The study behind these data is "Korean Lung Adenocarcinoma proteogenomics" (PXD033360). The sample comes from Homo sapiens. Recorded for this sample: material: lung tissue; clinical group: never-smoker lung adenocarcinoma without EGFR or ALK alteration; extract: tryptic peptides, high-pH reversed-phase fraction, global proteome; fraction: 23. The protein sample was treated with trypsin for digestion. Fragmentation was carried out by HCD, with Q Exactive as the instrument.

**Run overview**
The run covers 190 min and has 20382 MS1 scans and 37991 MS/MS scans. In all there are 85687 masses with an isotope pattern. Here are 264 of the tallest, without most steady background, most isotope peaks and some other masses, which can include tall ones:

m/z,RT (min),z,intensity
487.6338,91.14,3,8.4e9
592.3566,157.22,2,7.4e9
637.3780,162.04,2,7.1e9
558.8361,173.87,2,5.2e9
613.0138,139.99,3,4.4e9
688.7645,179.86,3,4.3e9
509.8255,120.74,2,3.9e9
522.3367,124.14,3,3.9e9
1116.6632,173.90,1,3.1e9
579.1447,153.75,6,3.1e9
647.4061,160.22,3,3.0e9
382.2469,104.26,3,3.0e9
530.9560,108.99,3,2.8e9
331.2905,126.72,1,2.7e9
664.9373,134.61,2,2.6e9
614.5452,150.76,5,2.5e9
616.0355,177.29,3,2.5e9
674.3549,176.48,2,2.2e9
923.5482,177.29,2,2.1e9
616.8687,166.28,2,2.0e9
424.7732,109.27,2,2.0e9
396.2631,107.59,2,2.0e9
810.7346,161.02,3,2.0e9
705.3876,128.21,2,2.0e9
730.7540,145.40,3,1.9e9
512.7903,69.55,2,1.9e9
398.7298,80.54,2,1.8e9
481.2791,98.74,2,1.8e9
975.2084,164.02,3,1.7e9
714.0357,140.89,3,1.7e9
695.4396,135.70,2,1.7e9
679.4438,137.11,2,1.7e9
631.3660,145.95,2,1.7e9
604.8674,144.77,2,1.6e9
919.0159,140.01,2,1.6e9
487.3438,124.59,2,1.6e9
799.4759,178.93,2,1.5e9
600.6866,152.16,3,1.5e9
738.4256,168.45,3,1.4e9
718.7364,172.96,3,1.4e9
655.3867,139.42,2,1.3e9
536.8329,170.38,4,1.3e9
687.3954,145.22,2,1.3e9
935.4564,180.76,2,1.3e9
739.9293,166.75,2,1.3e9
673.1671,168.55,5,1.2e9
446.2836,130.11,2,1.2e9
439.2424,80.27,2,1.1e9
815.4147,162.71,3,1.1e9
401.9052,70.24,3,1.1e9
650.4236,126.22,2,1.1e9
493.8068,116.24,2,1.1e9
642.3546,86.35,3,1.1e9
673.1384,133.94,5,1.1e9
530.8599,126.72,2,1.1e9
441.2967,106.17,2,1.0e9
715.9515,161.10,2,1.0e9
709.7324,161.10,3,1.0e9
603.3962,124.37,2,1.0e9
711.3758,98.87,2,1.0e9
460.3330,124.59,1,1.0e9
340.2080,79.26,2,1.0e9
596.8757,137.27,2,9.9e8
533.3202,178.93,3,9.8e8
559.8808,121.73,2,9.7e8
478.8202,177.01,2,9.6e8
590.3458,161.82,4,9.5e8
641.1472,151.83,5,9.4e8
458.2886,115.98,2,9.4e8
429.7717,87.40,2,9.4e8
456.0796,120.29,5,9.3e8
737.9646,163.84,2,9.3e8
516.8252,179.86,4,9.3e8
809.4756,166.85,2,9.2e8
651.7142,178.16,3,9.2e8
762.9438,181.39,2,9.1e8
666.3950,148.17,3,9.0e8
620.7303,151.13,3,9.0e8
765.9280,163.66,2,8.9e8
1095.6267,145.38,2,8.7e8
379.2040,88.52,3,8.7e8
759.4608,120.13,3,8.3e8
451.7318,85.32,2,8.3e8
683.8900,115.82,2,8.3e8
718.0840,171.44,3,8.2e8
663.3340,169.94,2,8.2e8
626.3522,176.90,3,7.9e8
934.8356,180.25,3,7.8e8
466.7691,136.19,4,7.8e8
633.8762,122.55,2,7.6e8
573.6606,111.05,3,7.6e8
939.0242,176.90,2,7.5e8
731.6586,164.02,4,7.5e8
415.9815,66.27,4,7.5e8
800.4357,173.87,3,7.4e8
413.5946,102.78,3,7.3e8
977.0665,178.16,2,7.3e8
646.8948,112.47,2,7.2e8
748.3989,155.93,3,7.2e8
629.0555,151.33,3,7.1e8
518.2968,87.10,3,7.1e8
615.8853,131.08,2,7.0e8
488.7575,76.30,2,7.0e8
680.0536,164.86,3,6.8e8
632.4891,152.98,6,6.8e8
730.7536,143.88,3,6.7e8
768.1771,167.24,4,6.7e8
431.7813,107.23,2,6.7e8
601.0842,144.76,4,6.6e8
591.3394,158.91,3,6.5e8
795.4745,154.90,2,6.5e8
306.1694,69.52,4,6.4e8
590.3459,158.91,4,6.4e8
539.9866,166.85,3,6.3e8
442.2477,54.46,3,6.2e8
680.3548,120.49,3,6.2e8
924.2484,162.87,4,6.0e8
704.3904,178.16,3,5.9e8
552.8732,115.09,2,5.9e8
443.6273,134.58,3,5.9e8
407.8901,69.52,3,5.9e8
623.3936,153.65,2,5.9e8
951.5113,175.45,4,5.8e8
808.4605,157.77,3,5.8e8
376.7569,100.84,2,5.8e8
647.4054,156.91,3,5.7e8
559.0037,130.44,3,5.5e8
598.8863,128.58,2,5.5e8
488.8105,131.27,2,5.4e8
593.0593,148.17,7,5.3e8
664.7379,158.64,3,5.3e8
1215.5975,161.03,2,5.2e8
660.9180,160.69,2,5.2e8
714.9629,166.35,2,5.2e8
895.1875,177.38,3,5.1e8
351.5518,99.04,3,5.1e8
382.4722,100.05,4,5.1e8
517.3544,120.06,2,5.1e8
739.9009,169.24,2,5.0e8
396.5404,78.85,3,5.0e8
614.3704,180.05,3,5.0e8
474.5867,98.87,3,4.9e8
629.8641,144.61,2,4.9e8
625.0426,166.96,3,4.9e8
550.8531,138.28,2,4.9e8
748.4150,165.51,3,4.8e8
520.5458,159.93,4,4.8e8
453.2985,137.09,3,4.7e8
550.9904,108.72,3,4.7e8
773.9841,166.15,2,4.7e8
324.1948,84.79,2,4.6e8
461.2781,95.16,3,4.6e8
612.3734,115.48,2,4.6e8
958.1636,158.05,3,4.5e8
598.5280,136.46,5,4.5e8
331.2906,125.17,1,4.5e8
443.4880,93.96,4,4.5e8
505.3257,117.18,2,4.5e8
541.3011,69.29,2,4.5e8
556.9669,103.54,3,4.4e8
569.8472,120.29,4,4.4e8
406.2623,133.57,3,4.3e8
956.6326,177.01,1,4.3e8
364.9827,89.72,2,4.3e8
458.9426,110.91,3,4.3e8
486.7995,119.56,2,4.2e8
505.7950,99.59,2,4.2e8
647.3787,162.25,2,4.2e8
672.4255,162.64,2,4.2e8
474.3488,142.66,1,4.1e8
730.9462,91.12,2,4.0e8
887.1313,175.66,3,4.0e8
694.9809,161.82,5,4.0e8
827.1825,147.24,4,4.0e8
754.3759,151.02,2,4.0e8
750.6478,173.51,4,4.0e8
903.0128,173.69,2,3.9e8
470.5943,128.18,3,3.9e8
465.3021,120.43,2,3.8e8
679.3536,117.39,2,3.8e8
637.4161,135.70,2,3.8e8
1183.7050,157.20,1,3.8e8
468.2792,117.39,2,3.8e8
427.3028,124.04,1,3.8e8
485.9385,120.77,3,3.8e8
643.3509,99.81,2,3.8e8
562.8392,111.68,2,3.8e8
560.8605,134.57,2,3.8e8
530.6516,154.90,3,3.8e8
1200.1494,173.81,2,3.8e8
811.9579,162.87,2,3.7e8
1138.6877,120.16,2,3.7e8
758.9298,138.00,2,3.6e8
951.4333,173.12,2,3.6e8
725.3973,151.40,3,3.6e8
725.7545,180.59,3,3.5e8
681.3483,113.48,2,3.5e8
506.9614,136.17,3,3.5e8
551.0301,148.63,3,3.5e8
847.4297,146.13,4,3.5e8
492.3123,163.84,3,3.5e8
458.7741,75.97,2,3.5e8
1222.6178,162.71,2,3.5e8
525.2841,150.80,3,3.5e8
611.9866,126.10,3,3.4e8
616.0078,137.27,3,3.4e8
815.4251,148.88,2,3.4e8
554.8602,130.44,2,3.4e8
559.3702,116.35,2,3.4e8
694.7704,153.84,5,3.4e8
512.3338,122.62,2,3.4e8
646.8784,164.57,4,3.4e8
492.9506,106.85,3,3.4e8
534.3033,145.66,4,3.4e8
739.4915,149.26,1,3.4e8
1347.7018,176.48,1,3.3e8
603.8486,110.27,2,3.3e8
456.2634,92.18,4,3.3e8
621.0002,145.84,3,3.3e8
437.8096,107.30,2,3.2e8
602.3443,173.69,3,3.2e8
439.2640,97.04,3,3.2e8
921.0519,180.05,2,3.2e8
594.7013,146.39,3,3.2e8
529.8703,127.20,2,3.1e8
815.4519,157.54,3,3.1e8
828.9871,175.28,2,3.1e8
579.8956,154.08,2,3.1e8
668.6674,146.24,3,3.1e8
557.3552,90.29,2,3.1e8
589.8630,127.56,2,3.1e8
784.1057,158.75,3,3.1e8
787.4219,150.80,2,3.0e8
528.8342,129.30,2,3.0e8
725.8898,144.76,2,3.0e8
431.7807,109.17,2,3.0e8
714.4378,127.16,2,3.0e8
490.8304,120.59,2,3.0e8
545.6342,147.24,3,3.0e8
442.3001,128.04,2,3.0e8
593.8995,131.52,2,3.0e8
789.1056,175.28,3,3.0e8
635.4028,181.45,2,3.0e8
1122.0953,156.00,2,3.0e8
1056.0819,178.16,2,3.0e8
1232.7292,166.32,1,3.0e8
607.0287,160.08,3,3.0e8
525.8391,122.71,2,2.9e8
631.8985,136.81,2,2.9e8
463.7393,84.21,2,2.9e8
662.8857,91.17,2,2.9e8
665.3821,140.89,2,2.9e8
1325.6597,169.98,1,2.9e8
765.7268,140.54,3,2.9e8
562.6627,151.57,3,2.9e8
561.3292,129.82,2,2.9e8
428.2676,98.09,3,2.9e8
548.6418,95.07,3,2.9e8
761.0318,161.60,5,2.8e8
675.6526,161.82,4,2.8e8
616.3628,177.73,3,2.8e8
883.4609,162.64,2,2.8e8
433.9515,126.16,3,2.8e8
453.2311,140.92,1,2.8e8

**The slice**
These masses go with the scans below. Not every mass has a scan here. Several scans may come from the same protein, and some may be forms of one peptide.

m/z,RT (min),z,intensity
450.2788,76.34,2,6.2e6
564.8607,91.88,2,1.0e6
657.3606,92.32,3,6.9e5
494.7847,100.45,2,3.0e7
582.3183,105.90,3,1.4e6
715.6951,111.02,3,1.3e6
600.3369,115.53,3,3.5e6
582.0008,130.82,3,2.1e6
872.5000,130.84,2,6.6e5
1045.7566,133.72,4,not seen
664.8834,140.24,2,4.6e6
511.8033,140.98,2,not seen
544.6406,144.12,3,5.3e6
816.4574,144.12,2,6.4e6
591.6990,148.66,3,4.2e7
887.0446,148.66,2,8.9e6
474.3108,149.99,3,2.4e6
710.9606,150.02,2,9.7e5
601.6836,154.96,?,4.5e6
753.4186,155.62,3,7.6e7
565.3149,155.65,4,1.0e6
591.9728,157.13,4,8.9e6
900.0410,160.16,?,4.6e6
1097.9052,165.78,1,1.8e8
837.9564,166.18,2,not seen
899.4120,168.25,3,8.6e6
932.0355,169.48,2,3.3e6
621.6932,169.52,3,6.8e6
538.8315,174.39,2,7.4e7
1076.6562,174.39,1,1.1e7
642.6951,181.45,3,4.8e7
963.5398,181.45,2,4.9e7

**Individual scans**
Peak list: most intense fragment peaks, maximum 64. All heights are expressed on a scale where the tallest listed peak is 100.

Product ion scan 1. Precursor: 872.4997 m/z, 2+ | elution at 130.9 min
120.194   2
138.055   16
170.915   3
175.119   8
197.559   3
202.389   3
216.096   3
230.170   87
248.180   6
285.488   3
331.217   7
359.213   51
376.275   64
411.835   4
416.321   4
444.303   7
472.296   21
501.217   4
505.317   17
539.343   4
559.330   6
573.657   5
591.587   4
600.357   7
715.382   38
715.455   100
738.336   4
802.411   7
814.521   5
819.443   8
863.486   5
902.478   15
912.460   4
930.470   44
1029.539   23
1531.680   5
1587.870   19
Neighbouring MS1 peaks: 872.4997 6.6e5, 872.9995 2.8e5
Peptide: (tmt)-EIQDSQVPLEK(tmt)
Estimated confidence: 99%
From: Nestin (NES, P48681)
What each peak is:
  216.096 internal SQ
  230.170 whole tag
  331.217 a1
  359.213 b1
  376.275 y1
  444.303 a2
  472.296 b2
  505.317 y2
  600.357 b3
  715.382 b4
  715.455 y4
  802.411 b5
  814.521 y5
  863.486 parent-H2O^2
  902.478 a6
  912.460 b6-H2O
  930.470 b6
  1029.539 b7

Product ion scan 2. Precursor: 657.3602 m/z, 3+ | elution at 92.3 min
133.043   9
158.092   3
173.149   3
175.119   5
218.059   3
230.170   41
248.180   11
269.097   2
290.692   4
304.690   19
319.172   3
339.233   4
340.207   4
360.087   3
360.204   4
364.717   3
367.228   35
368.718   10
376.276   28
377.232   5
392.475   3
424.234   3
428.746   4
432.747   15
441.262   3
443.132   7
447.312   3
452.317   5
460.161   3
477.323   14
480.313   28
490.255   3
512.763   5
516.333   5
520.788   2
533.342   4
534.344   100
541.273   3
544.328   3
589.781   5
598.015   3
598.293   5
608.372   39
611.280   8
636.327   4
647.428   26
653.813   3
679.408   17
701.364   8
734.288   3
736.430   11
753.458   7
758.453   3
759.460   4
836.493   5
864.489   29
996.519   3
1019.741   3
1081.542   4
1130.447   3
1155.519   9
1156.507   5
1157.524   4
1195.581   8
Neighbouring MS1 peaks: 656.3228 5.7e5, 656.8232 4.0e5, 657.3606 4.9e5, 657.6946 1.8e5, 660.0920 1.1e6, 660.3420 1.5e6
Peptide: (tmt)-HIQAGQC(cam)GNQIGTK(tmt)
Estimated confidence: 99%
From: Tubulin beta-6 chain (TUBB6, Q9BUF5)
What each peak is:
  133.043 imm C(cam)
  218.059 internal C(cam)G
  230.170 whole tag
  304.690 b3^2
  339.233 a1
  340.207 b4^2
  360.204 b5-NH3^2
  367.228 b1
  368.718 b5^2
  376.276 y1
  424.234 b6-NH3^2
  432.747 b6^2
  452.317 a2
  460.161 internal QC(cam)GN
  477.323 y2
  480.313 b2
  512.763 b7^2
  516.333 y3-H2O
  534.344 y3
  541.273 b8^2
  589.781 b9-NH3^2
  598.293 b9^2
  608.372 b3
  647.428 y4
  653.813 b10-NH3^2
  679.408 b4
  736.430 b5
  758.453 y5-NH3
  836.493 a6
  864.489 b6
  1081.542 b8
  1195.581 b9

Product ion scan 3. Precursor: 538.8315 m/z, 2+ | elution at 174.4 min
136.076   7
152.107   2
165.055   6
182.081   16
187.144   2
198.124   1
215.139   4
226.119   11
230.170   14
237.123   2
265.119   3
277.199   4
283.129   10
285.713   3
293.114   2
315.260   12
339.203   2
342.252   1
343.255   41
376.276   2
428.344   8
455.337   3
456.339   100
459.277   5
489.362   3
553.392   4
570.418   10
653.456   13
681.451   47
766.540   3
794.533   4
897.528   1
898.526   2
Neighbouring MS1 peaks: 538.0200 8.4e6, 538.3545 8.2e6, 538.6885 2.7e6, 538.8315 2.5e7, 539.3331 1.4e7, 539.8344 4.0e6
Peptide: (tmt)-LLPQLTY
Estimated confidence: 90%
Competing matches: (tmt)-LLPQITY - 10%
From: Acidic leucine-rich nuclear phosphoprotein 32 family member A (ANP32A, P39687) (or a close relative)
What each peak is (best match):
  136.076 imm Y
  182.081 y1
  187.144 internal LT-CO
  198.124 internal PQ-CO
  215.139 internal LT
  226.119 internal PQ
  230.170 whole tag
  265.119 y2-H2O
  283.129 y2
  315.260 a1
  339.203 internal LPQ
  343.255 b1
  428.344 a2
  456.339 b2
  553.392 b3
  653.456 a4
  681.451 b4
  766.540 a5
  794.533 b5

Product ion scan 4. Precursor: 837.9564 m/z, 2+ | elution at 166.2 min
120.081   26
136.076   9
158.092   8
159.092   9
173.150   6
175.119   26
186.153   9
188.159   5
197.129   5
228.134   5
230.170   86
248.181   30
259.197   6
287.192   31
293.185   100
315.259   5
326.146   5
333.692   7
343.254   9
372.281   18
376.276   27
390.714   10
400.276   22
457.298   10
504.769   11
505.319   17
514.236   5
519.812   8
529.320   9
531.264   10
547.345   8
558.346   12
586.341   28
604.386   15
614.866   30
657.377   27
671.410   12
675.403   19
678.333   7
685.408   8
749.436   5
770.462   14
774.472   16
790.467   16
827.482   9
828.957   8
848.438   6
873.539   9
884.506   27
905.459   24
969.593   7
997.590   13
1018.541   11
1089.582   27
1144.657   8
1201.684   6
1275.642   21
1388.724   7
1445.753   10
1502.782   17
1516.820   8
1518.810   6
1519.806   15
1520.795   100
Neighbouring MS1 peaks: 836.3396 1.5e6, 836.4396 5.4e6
Peptide: (tmt)-GLGEALGGLFGGGGQR
Estimated confidence: 99%
From: Calpain small subunit 2 (CAPNS2, Q96L46)
What each peak is:
  120.081 imm F
  158.092 y1-NH3
  175.119 y1
  228.134 internal LGG
  230.170 whole tag
  259.197 a1
  287.192 b1
  372.281 a2
  400.276 b2
  457.298 b3
  514.236 y6-NH3
  531.264 y6
  558.346 a4
  586.341 b4
  657.377 b5
  678.333 y7
  770.462 b6
  827.482 b7
  828.957 parent-H2O^2
  848.438 y9
  884.506 b8
  905.459 y10
  969.593 a9
  997.590 b9
  1018.541 y11
  1089.582 y12
  1144.657 b10
  1201.684 b11
  1275.642 y14
  1388.724 y15

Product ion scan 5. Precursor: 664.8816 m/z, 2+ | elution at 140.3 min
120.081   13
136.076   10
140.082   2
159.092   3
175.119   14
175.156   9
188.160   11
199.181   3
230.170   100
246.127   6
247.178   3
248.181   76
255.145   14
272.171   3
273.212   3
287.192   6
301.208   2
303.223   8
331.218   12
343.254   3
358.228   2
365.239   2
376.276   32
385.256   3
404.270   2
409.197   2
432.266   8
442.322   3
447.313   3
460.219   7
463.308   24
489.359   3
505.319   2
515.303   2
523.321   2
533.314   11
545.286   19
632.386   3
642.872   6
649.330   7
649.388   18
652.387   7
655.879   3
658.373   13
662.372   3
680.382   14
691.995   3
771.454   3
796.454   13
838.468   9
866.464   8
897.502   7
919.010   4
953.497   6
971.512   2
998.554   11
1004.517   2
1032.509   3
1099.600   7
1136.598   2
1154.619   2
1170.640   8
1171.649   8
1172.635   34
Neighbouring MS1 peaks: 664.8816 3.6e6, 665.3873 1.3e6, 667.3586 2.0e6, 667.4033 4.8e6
Peptide: (tmt)-TTTFWSK(tmt)
Estimated confidence: 99%
From: Sodium/myo-inositol cotransporter (SLC5A3, P53794)
What each peak is:
  120.081 imm F
  159.092 imm W
  230.170 whole tag
  303.223 a1
  331.218 b1
  376.276 y1
  404.270 a2
  432.266 b2
  463.308 y2
  505.319 a3
  515.303 b3-H2O
  533.314 b3
  649.388 y3
  652.387 a4
  655.879 parent-H2O^2
  662.372 b4-H2O
  680.382 b4
  796.454 y4
  838.468 a5
  866.464 b5
  897.502 y5
  953.497 b6
  998.554 y6

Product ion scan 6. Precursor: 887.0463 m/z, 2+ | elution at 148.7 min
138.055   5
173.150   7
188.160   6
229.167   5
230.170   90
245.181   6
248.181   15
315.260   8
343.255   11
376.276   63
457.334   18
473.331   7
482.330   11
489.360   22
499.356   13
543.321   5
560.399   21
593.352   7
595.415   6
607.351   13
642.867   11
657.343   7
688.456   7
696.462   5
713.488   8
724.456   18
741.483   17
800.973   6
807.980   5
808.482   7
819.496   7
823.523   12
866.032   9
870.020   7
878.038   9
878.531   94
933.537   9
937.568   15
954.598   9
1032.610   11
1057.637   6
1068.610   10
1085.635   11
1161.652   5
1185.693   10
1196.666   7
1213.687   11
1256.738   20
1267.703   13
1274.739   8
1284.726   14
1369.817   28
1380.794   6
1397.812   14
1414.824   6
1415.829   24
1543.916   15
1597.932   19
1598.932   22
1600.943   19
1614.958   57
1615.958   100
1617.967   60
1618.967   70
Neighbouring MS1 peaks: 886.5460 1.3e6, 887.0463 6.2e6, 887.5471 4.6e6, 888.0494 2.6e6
Peptide: (tmt)-LRLEVNMQALK(tmt)
Estimated confidence: 99%
From: Myosin-11 (MYH11, P35749)
What each peak is:
  230.170 whole tag
  315.260 a1
  343.255 b1
  376.276 y1
  482.330 b2-NH3
  489.360 y2
  499.356 b2
  543.321 b7^2
  560.399 y3
  595.415 b3-NH3
  607.351 b8^2
  642.867 b9^2
  688.456 y4
  713.488 a4
  724.456 b4-NH3
  741.483 b4
  819.496 y5
  823.523 b5-NH3
  878.038 parent-H2O^2
  878.531 parent-NH3^2
  933.537 y6
  937.568 b6-NH3
  954.598 b6
  1032.610 y7
  1057.637 a7
  1068.610 b7-NH3
  1085.635 b7
  1161.652 y8
  1185.693 a8
  1196.666 b8-NH3
  1213.687 b8
  1256.738 a9
  1267.703 b9-NH3
  1274.739 y9
  1284.726 b9
  1369.817 a10
  1380.794 b10-NH3
  1397.812 b10

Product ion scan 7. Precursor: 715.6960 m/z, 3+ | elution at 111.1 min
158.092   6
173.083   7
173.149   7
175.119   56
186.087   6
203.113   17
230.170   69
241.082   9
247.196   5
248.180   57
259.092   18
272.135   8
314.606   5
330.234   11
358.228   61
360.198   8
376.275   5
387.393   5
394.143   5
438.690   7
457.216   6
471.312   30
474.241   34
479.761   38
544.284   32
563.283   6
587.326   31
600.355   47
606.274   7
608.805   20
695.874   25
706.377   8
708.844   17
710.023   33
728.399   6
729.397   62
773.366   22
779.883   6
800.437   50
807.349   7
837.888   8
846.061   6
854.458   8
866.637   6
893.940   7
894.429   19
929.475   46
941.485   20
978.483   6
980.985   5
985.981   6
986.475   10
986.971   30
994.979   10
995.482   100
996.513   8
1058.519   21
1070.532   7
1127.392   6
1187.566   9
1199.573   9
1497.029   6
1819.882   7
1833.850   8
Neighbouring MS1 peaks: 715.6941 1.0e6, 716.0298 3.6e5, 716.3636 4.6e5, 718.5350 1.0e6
Peptide: (tmt)-QLEEAEEESQRINANR
Estimated confidence: 99%
From: Myosin-11 (MYH11, P35749)
What each peak is:
  158.092 y1-NH3
  175.119 y1
  186.087 internal NA
  230.170 whole tag
  241.082 internal EE-H2O
  259.092 internal EE
  272.135 y2-NH3
  330.234 a1
  358.228 b1
  360.198 y3
  457.216 y4-NH3
  471.312 b2
  474.241 y4
  479.761 y8^2
  544.284 y9^2
  587.326 y5
  600.355 b3
  608.805 y10^2
  708.844 y12^2
  710.023 parent-NH3^3
  729.397 b4
  773.366 y13^2
  779.883 b11^2
  800.437 b5
  837.888 y14^2
  854.458 y7-NH3
  894.429 y15^2
  929.475 b6
  941.485 y8-NH3
  985.981 b15^2
  986.475 b15^2 M+1
  1058.519 b7
  1070.532 y9-NH3
  1187.566 b8
  1199.573 y10-NH3

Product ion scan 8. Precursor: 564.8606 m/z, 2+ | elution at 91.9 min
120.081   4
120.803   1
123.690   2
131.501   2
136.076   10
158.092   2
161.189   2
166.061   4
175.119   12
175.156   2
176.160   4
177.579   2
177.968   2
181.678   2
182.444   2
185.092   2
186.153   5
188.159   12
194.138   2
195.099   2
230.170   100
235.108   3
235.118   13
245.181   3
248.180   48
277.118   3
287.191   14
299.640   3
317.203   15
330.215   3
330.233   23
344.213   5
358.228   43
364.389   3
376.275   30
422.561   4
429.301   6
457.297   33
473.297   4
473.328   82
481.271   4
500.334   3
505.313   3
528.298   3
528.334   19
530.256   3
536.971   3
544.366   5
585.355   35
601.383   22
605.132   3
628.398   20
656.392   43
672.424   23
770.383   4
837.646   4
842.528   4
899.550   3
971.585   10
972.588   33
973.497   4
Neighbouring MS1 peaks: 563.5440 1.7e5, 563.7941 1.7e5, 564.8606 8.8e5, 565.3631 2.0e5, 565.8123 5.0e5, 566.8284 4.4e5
Peptide: (tmt)-GAVAGAPK(tmt)
Estimated confidence: 99%
From: Nestin (NES, P48681)
What each peak is:
  230.170 whole tag
  287.191 b1
  330.233 a2
  358.228 b2
  376.275 y1
  429.301 a3
  457.297 b3
  473.328 y2
  528.334 b4
  544.366 y3
  585.355 b5
  601.383 y4
  628.398 a6
  656.392 b6
  672.424 y5
  842.528 y7

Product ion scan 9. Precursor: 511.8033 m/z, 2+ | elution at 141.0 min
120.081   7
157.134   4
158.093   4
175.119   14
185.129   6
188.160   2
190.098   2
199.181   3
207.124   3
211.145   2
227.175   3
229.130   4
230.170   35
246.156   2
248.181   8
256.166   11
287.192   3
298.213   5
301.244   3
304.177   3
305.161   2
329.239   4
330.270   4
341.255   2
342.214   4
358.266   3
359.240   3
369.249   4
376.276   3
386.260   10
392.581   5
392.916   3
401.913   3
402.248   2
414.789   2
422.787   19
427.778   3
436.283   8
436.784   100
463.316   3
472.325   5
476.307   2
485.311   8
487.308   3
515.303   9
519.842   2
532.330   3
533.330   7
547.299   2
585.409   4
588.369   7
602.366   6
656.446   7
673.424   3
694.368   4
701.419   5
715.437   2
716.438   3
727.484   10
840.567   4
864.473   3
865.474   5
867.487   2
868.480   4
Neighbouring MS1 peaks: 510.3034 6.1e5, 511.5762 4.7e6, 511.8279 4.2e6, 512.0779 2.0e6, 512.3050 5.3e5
Peptide: (tmt)-VFGPAFR
Estimated confidence: 90%
From: Toll-like receptor 3 (TLR3, O15455)
What each peak is:
  120.081 imm F
  158.093 y1-NH3
  175.119 y1
  230.170 whole tag
  301.244 a1
  304.177 y2-H2O
  305.161 y2-NH3
  329.239 b1
  476.307 b2
  533.330 b3
  547.299 y5
  673.424 a5
  694.368 y6
  701.419 b5
Apparently also in the isolation window: (tmt)-GVEK(tmt)PPHLAALILAR (4+), giving y2 246.156, y3 359.240, b2 386.260, y4 472.325, b3 515.303, y5 585.409, y6 656.446, y7 727.484, y8 840.567

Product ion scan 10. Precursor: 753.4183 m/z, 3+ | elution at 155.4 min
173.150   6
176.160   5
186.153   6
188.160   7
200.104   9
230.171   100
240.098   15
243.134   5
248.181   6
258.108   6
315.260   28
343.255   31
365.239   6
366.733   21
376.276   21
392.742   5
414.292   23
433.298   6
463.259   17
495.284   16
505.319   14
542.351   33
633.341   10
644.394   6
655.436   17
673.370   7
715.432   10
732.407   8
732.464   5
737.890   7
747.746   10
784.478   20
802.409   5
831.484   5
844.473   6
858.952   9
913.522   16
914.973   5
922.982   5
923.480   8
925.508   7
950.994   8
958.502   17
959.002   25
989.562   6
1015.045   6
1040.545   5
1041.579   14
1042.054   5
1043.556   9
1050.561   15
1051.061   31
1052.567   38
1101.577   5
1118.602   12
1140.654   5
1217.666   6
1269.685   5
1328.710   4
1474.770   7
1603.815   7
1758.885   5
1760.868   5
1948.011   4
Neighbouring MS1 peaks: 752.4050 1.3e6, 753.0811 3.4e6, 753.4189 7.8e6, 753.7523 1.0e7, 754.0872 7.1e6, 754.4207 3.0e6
Peptide: (tmt)-IAQLEEQVEQEAREK(tmt)
Estimated confidence: 99%
From: Myosin-11 (MYH11, P35749)
What each peak is:
  200.104 internal AQ
  230.171 whole tag
  240.098 internal EQ-H2O
  243.134 internal LE
  258.108 internal EQ
  315.260 a1
  343.255 b1
  366.733 y4^2
  376.276 y1
  414.292 b2
  495.284 y6^2
  505.319 y2
  542.351 b3
  644.394 y3-NH3
  655.436 b4
  673.370 y9^2
  715.432 y4-NH3
  732.464 y4
  737.890 y10^2
  747.746 parent-NH3^3
  784.478 b5
  802.409 y11^2
  844.473 y5-NH3
  858.952 y12^2
  913.522 b6
  922.982 y13^2
  923.480 y13^2 M+1
  958.502 y14^2
  959.002 y14^2 M+1
  989.562 y6
  1041.579 b7
  1101.577 y7-NH3
  1118.602 y7
  1140.654 b8
  1217.666 y8
  1269.685 b9
  1328.710 y9-NH3
  1474.770 y10
  1603.815 y11

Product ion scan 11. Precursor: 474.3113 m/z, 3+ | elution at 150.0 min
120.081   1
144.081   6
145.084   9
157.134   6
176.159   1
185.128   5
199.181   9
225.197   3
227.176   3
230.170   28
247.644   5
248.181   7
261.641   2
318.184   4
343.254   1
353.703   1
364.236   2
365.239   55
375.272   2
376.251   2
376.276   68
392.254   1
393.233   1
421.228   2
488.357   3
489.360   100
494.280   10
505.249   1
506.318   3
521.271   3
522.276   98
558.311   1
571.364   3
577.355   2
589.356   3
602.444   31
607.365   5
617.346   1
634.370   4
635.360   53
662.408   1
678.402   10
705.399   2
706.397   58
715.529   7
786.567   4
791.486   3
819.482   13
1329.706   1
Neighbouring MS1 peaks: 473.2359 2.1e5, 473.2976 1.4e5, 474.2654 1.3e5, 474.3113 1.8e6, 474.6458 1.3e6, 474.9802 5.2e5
Peptide: (tmt)-YELALILK(tmt)
Estimated confidence: 99%
From: Small ribosomal subunit protein bS6m (MRPS6, P82932)
What each peak is:
  157.134 internal LA-CO
  185.128 internal LA
  199.181 internal LI-CO
  227.176 internal LI
  230.170 whole tag
  365.239 a1
  376.276 y1
  393.233 b1
  489.360 y2
  494.280 a2
  522.276 b2
  602.444 y3
  607.365 a3
  617.346 b3-H2O
  635.360 b3
  678.402 a4
  706.397 b4
  715.529 y4
  786.567 y5
  791.486 a5
  819.482 b5

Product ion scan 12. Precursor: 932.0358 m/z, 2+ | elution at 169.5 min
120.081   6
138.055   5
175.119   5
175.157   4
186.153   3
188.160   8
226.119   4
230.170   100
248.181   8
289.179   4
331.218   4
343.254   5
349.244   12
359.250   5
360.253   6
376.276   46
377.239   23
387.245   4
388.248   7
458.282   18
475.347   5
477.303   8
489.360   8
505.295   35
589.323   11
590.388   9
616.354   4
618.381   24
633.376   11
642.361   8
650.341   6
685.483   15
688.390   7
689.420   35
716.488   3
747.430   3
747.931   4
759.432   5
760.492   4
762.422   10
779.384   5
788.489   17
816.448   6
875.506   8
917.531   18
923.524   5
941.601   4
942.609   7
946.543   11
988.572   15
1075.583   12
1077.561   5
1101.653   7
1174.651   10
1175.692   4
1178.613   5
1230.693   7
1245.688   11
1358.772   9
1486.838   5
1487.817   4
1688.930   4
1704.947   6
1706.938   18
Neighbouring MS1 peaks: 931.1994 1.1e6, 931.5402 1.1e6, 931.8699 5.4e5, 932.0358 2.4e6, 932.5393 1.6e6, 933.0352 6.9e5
Peptide: (tmt)-FQLAVEALEQEK(tmt)
Estimated confidence: 99%
From: Nestin (NES, P48681)
What each peak is:
  120.081 imm F
  230.170 whole tag
  349.244 a1
  359.250 y1-NH3
  376.276 y1
  377.239 b1
  477.303 a2
  505.295 b2
  590.388 a3
  616.354 y3-NH3
  618.381 b3
  633.376 y3
  689.420 b4
  760.492 a5
  762.422 y4
  788.489 b5
  875.506 y5
  917.531 b6
  923.524 parent-NH3^2
  946.543 y6
  988.572 b7
  1075.583 y7
  1101.653 b8
  1174.651 y8
  1230.693 b9
  1245.688 y9
  1486.838 y11

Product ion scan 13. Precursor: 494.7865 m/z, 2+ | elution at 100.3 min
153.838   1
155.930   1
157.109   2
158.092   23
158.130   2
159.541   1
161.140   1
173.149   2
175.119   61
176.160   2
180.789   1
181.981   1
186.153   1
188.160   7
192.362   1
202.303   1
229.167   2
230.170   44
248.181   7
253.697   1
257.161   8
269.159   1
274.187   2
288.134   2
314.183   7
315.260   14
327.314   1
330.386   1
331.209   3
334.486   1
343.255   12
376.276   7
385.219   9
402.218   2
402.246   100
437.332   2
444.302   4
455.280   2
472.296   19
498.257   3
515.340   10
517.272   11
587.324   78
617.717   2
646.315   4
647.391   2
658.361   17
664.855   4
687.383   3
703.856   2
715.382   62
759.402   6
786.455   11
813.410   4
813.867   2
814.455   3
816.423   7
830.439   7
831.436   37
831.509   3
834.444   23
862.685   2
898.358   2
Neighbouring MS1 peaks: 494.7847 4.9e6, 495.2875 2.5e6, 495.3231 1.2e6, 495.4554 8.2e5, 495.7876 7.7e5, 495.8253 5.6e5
Peptide: (tmt)-LEDAGVR
Estimated confidence: 99%
From: Ribonuclease inhibitor (RNH1, P13489)
What each peak is:
  157.109 y1-H2O
  158.092 y1-NH3
  175.119 y1
  230.170 whole tag
  257.161 y2-NH3
  274.187 y2
  314.183 y3-NH3
  315.260 a1
  331.209 y3
  343.255 b1
  385.219 y4-NH3
  402.246 y4
  444.302 a2
  472.296 b2
  517.272 y5
  587.324 b3
  646.315 y6
  658.361 b4
  687.383 a5
  715.382 b5
  786.455 a6
  814.455 b6

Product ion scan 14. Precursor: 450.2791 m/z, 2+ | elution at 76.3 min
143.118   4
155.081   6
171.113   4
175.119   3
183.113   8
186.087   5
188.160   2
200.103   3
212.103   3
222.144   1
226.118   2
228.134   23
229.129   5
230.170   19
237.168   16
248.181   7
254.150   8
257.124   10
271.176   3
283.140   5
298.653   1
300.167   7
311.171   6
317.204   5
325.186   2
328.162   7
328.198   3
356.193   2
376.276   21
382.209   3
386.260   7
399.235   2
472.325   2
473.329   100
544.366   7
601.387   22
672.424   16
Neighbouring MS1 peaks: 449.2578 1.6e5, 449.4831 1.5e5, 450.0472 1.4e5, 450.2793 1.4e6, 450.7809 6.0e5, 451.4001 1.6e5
Relative to scan 8, the neutral mass is about 229.16 Da lighter. Shared peaks include scan 8's y1, y2, y3, y4 and y5. Shifted by that mass: that scan's b3 to 228.134, b5 to 356.193.
Peptide: GAVAGAPK(tmt)
Estimated confidence: 99%
From: Nestin (NES, P48681)
What each peak is:
  143.118 internal AV-CO
  171.113 internal AV
  200.103 internal AGA
  226.118 internal GAP
  228.134 b3
  230.170 whole tag
  328.198 a5
  356.193 b5
  376.276 y1
  473.329 y2
  544.366 y3
  601.387 y4
  672.424 y5

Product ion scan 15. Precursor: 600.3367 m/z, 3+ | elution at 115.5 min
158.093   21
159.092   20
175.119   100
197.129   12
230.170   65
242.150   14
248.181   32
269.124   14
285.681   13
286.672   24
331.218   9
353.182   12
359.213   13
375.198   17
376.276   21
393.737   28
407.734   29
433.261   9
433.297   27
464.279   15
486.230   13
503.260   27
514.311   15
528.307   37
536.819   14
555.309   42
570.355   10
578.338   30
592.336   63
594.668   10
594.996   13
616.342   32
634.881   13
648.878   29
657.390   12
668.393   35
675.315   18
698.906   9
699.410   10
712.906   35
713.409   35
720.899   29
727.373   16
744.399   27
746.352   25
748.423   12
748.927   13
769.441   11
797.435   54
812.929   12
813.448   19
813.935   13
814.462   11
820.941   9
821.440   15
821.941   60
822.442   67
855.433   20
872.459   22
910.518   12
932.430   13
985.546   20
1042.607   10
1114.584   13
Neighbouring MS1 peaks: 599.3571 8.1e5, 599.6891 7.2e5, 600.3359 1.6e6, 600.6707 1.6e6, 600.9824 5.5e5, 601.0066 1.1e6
Peptide: (tmt)-EGRLELQQLQAER
Estimated confidence: 99%
From: Nestin (NES, P48681)
What each peak is:
  158.093 y1-NH3
  175.119 y1
  230.170 whole tag
  242.150 internal LQ
  286.672 b3^2
  331.218 a1
  359.213 b1
  375.198 y3
  407.734 b5^2
  464.279 b6^2
  486.230 y4-NH3
  503.260 y4
  528.307 b7^2
  555.309 b3-NH3
  592.336 b8^2
  616.342 y5
  648.878 b9^2
  668.393 b4-NH3
  712.906 b10^2
  713.409 b10^2 M+1
  720.899 y12^2
  727.373 y6-NH3
  744.399 y6
  748.423 b11^2
  748.927 b11^2 M+1
  797.435 b5-NH3
  814.462 b5
  855.433 y7-NH3
  872.459 y7
  910.518 b6-NH3
  985.546 y8
  1114.584 y9

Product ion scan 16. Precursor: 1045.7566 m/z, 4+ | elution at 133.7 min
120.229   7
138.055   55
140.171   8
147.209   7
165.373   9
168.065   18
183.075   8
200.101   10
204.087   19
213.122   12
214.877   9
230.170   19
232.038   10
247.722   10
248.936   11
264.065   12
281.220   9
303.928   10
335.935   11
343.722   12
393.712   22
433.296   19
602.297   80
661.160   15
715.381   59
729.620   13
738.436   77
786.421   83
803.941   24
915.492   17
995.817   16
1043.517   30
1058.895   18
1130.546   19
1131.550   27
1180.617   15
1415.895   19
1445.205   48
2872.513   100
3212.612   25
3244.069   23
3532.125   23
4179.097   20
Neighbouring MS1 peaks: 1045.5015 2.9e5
Peptide: (tmt)-DQELAQESPP(ox)GMAGVENEDEAELNLREQDGFTGK(tmt) selected as M+2
Estimated confidence: 45%
Competing matches: (tmt)-DQELAQESPPGM(ox)AGVENEDEAELNLREQDGFTGK(tmt) selected as M+2 - 10%; something else - 45%
From: Nestin (NES, P48681), if the peptide is right
What each peak is (best match):
  230.170 whole tag
  433.296 y2
  602.297 b3
  715.381 b4
  738.436 y5
  786.421 b5
  803.941 y12^2
  1043.517 b7
  1130.546 b8
  1131.550 b8 M+1

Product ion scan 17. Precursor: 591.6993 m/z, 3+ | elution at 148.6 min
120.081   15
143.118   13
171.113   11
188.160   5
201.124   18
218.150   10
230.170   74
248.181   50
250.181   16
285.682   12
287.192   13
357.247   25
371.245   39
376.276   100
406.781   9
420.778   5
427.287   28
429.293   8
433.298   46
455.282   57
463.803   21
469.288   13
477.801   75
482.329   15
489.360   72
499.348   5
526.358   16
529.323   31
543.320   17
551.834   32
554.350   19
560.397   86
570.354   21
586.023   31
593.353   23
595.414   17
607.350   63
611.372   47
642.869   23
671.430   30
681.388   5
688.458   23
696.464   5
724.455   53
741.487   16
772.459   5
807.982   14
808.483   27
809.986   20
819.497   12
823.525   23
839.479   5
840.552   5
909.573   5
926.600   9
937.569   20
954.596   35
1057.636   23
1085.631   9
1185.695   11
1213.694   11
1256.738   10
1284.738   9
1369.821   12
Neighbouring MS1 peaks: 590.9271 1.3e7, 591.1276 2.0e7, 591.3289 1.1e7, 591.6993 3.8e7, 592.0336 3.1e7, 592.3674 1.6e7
Same neutral mass as scan 6, in a different charge state and at about the same time. The peaks in common include scan 6's b8^2, b9, b9^2, y1, y2, y3, y4 and y5.
Peptide: (tmt)-LRLEVNMQALK(tmt)
Estimated confidence: 99%
From: Myosin-11 (MYH11, P35749)
What each peak is:
  230.170 whole tag
  250.181 b2^2
  371.245 b4^2
  376.276 y1
  420.778 b5^2
  469.288 b6-NH3^2
  477.801 b6^2
  482.329 b2-NH3
  489.360 y2
  543.320 b7^2
  560.397 y3
  586.023 parent-NH3^3
  595.414 b3-NH3
  607.350 b8^2
  642.869 b9^2
  671.430 y4-NH3
  688.458 y4
  724.455 b4-NH3
  741.487 b4
  819.497 y5
  823.525 b5-NH3
  840.552 b5
  926.600 a6
  937.569 b6-NH3
  954.596 b6
  1057.636 a7
  1085.631 b7
  1185.695 a8
  1213.694 b8
  1256.738 a9
  1284.738 b9

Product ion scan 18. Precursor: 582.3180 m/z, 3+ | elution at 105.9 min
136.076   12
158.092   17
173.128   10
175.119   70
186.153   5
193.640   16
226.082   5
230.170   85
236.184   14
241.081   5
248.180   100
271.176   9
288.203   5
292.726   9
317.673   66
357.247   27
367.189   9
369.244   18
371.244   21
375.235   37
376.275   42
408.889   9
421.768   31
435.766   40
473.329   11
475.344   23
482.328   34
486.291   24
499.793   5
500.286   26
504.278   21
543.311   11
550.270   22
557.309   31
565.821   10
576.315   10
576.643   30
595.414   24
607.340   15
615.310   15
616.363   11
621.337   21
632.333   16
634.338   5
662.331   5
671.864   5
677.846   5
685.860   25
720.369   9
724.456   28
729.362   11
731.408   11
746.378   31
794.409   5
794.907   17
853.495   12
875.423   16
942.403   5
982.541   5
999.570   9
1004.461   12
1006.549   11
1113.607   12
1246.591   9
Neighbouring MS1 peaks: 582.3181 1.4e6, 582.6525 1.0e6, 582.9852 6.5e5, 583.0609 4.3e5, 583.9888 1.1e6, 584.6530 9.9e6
Peptide: (tmt)-RLLEEENQESLR
Estimated confidence: 99%
From: Nestin (NES, P48681)
What each peak is:
  158.092 y1-NH3
  175.119 y1
  193.640 b1^2
  230.170 whole tag
  271.176 y2-NH3
  288.203 y2
  371.244 b4^2
  375.235 y3
  435.766 b5^2
  482.328 b2-NH3
  500.286 b6^2
  504.278 y4
  557.309 b7^2
  576.315 parent-H2O^3
  576.643 parent-NH3^3
  595.414 b3-NH3
  615.310 y5-NH3
  621.337 b8^2
  632.333 y5
  685.860 b9^2
  720.369 b10-H2O^2
  724.456 b4-NH3
  746.378 y6
  853.495 b5-NH3
  875.423 y7
  982.541 b6-NH3
  999.570 b6
  1004.461 y8
  1113.607 b7
  1246.591 y10

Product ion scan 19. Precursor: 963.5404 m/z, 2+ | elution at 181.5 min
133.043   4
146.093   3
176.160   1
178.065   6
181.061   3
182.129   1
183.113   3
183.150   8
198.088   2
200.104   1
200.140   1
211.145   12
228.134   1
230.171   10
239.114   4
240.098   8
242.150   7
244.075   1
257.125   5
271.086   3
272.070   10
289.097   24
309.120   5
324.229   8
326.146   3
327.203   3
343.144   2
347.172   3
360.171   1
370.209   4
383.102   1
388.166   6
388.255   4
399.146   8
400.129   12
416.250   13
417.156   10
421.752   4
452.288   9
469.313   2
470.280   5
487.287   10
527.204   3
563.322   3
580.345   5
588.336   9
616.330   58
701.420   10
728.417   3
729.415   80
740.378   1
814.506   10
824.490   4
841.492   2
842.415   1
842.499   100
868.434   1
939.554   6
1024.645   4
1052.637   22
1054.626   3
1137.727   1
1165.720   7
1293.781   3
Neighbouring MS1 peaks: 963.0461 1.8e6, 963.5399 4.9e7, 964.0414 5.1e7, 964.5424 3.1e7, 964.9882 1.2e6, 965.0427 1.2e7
Peptide: (tmt)-WAELLPLLQQC(cam)QVV
Estimated confidence: 99%
From: Ribonuclease inhibitor (RNH1, P13489)
What each peak is:
  133.043 imm C(cam)
  183.150 internal LP-CO
  200.140 internal QV-CO
  211.145 internal LP
  228.134 internal QV
  230.171 whole tag
  242.150 internal LQ
  257.125 internal QQ
  289.097 internal QC(cam)
  324.229 internal LLP
  327.203 y3-H2O
  370.209 internal LQQ
  388.166 internal C(cam)QV
  388.255 a1
  416.250 b1
  417.156 internal QQC(cam)
  452.288 internal PLLQ
  487.287 b2
  580.345 internal PLLQQ
  588.336 a3
  616.330 b3
  701.420 a4
  729.415 b4
  740.378 internal PLLQQC(cam)
  814.506 a5
  824.490 b5-H2O
  842.499 b5
  939.554 b6
  1024.645 a7
  1052.637 b7
  1137.727 a8
  1165.720 b8
  1293.781 b9

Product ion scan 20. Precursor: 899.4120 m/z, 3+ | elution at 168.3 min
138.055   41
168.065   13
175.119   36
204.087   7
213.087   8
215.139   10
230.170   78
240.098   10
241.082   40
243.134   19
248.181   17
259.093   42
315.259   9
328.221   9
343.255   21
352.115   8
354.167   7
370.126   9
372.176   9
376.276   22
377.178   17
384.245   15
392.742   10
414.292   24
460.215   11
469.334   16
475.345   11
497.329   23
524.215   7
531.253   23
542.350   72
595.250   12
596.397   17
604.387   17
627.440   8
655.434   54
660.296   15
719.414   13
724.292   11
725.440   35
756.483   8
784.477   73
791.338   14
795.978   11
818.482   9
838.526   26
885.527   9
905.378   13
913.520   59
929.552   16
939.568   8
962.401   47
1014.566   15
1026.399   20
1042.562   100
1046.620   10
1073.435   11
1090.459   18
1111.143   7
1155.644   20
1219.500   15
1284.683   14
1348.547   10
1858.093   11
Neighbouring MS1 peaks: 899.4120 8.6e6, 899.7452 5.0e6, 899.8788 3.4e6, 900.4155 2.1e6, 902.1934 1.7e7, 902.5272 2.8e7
Peptide: (tmt)-IAQLEEELEEEQGNMEAM(ox)SDR
Estimated confidence: 99%
From: Myosin-11 (MYH11, P35749)
What each peak is:
  175.119 y1
  215.139 internal LE-CO
  230.170 whole tag
  241.082 internal EE-H2O
  243.134 internal LE
  259.093 internal EE
  315.259 a1
  343.255 b1
  354.167 internal LEE-H2O
  372.176 internal LEE
  377.178 y3
  414.292 b2
  460.215 y4-CH4SO
  524.215 y4
  531.253 y5-CH4SO
  542.350 b3
  595.250 y5
  627.440 a4
  655.434 b4
  660.296 y6-CH4SO
  724.292 y6
  756.483 a5
  784.477 b5
  791.338 y7-CH4SO
  885.527 a6
  905.378 y8-CH4SO
  913.520 b6
  962.401 y9-CH4SO
  1014.566 a7
  1026.399 y9
  1042.562 b7
  1090.459 y10-CH4SO
  1155.644 b8
  1219.500 y11-CH4SO
  1284.683 b9
  1348.547 y12-CH4SO

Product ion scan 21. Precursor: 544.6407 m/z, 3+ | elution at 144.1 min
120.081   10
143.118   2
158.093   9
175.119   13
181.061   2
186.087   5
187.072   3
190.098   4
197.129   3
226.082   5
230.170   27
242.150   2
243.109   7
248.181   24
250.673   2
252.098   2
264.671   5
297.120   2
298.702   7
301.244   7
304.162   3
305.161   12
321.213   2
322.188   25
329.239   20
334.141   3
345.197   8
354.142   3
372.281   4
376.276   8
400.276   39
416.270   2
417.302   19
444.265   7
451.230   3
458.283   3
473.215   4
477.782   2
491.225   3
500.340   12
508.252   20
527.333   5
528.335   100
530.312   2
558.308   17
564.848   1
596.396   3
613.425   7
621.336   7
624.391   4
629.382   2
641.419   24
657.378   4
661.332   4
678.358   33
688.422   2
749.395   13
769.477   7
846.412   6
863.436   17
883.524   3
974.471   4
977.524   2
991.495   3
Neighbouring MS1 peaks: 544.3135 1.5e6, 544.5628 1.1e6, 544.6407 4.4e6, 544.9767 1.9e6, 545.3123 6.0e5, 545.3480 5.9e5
Peptide: (tmt)-VAQIQNAGLGEFR
Estimated confidence: 99%
From: Pre-mRNA-splicing factor ISY1 homolog (ISY1, Q9ULR0)
What each peak is:
  120.081 imm F
  158.093 y1-NH3
  175.119 y1
  186.087 internal NA
  187.072 internal GE
  230.170 whole tag
  242.150 internal QI
  243.109 internal QN
  301.244 a1
  305.161 y2-NH3
  322.188 y2
  329.239 b1
  334.141 internal GEF
  372.281 a2
  400.276 b2
  451.230 y3
  491.225 y4-NH3
  500.340 a3
  508.252 y4
  528.335 b3
  613.425 a4
  621.336 y5
  624.391 b4-NH3
  641.419 b4
  661.332 y6-NH3
  678.358 y6
  749.395 y7
  769.477 b5
  846.412 y8-NH3
  863.436 y8
  883.524 b6
  974.471 y9-NH3
  991.495 y9

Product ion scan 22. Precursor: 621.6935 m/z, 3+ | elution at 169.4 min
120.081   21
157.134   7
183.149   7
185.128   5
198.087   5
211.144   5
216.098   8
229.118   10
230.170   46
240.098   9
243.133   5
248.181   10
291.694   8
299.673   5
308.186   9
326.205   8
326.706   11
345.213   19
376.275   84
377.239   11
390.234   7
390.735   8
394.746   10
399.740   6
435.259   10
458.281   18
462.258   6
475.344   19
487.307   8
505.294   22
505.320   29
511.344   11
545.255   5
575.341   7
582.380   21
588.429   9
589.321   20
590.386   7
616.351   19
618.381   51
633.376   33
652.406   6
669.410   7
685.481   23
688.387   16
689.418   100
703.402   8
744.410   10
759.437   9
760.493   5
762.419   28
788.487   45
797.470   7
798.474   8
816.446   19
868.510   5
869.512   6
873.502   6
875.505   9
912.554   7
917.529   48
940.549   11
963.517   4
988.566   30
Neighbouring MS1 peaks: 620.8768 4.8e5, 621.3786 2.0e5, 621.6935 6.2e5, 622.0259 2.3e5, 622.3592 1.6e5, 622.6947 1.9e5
Same neutral mass as scan 12, in a different charge state and at about the same time. The peaks in common include that scan's b4, b5, b6, b7, y1, y3, y4 and y5.
Peptide: (tmt)-FQLAVEALEQEK(tmt)
Estimated confidence: 99%
From: Nestin (NES, P48681)
What each peak is:
  120.081 imm F
  157.134 internal LA-CO
  185.128 internal LA
  229.118 internal VE
  230.170 whole tag
  243.133 internal LE
  308.186 y3-H2O^2
  376.275 y1
  377.239 b1
  487.307 y2-H2O
  505.294 b2
  505.320 y2
  590.386 a3
  616.351 y3-NH3
  618.381 b3
  633.376 y3
  689.418 b4
  744.410 y4-H2O
  760.493 a5
  762.419 y4
  788.487 b5
  875.505 y5
  917.529 b6
  988.566 b7

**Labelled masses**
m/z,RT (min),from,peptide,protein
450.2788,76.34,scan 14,GAVAGAPK(tmt),NES
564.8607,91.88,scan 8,(tmt)-GAVAGAPK(tmt),NES
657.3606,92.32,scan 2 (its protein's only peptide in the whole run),(tmt)-HIQAGQC(cam)GNQIGTK(tmt),TUBB6 (rests on one peptide)
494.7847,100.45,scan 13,(tmt)-LEDAGVR,RNH1
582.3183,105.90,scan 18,(tmt)-RLLEEENQESLR,NES
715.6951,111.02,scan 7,(tmt)-QLEEAEEESQRINANR,MYH11
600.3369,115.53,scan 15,(tmt)-EGRLELQQLQAER,NES
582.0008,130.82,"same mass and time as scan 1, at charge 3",(tmt)-EIQDSQVPLEK(tmt),NES
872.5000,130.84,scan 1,(tmt)-EIQDSQVPLEK(tmt),NES
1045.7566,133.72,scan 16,(tmt)-DQELAQESPP(ox)GMAGVENEDEAELNLREQDGFTGK(tmt) selected as M+2 (only a guess),"NES, if the peptide is right"
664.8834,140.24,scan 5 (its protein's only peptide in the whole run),(tmt)-TTTFWSK(tmt),SLC5A3 (rests on one peptide)
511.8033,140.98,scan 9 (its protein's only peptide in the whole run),(tmt)-VFGPAFR,TLR3 (rests on one peptide)
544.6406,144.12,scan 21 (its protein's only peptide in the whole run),(tmt)-VAQIQNAGLGEFR,ISY1 (rests on one peptide)
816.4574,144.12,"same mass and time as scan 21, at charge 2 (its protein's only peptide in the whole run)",(tmt)-VAQIQNAGLGEFR,ISY1 (rests on one peptide)
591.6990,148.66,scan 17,(tmt)-LRLEVNMQALK(tmt),MYH11
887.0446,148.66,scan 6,(tmt)-LRLEVNMQALK(tmt),MYH11
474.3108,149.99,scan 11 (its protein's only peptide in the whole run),(tmt)-YELALILK(tmt),MRPS6 (rests on one peptide)
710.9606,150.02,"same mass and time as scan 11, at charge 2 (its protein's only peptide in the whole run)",(tmt)-YELALILK(tmt),MRPS6 (rests on one peptide)
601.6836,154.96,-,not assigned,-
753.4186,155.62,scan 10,(tmt)-IAQLEEQVEQEAREK(tmt),MYH11
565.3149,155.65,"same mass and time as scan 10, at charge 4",(tmt)-IAQLEEQVEQEAREK(tmt),MYH11
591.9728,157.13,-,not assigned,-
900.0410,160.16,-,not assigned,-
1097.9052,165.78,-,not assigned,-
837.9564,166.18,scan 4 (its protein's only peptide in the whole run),(tmt)-GLGEALGGLFGGGGQR,CAPNS2 (rests on one peptide)
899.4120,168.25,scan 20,(tmt)-IAQLEEELEEEQGNMEAM(ox)SDR,MYH11
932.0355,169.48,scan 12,(tmt)-FQLAVEALEQEK(tmt),NES
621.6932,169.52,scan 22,(tmt)-FQLAVEALEQEK(tmt),NES
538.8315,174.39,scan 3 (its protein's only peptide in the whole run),(tmt)-LLPQLTY,ANP32A (or a close relative) (rests on one peptide)
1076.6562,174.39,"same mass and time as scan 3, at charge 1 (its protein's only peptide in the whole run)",(tmt)-LLPQLTY,ANP32A (or a close relative) (rests on one peptide)
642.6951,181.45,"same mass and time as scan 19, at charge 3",(tmt)-WAELLPLLQQC(cam)QVV,RNH1
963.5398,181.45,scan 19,(tmt)-WAELLPLLQQC(cam)QVV,RNH1

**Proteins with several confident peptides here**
- Scans 1, 8, 12, 14, 15, 18 and 22: 5 peptides of Nestin (NES, P48681). These scans cover residues 220-232, 260-271, 533-543, 882-893 and 1475-1482 of its 1621 residues. Scan 16 may belong here too.
- Scans 6, 7, 10, 17 and 20: 4 peptides of Myosin-11 (MYH11, P35749). These scans cover residues 1563-1573, 1738-1758, 1823-1837 and 1885-1900 of its 1972 residues.
- Scans 13 and 19: 2 peptides of Ribonuclease inhibitor (RNH1, P13489). These scans cover residues 20-33 and 353-359 of its 461 residues.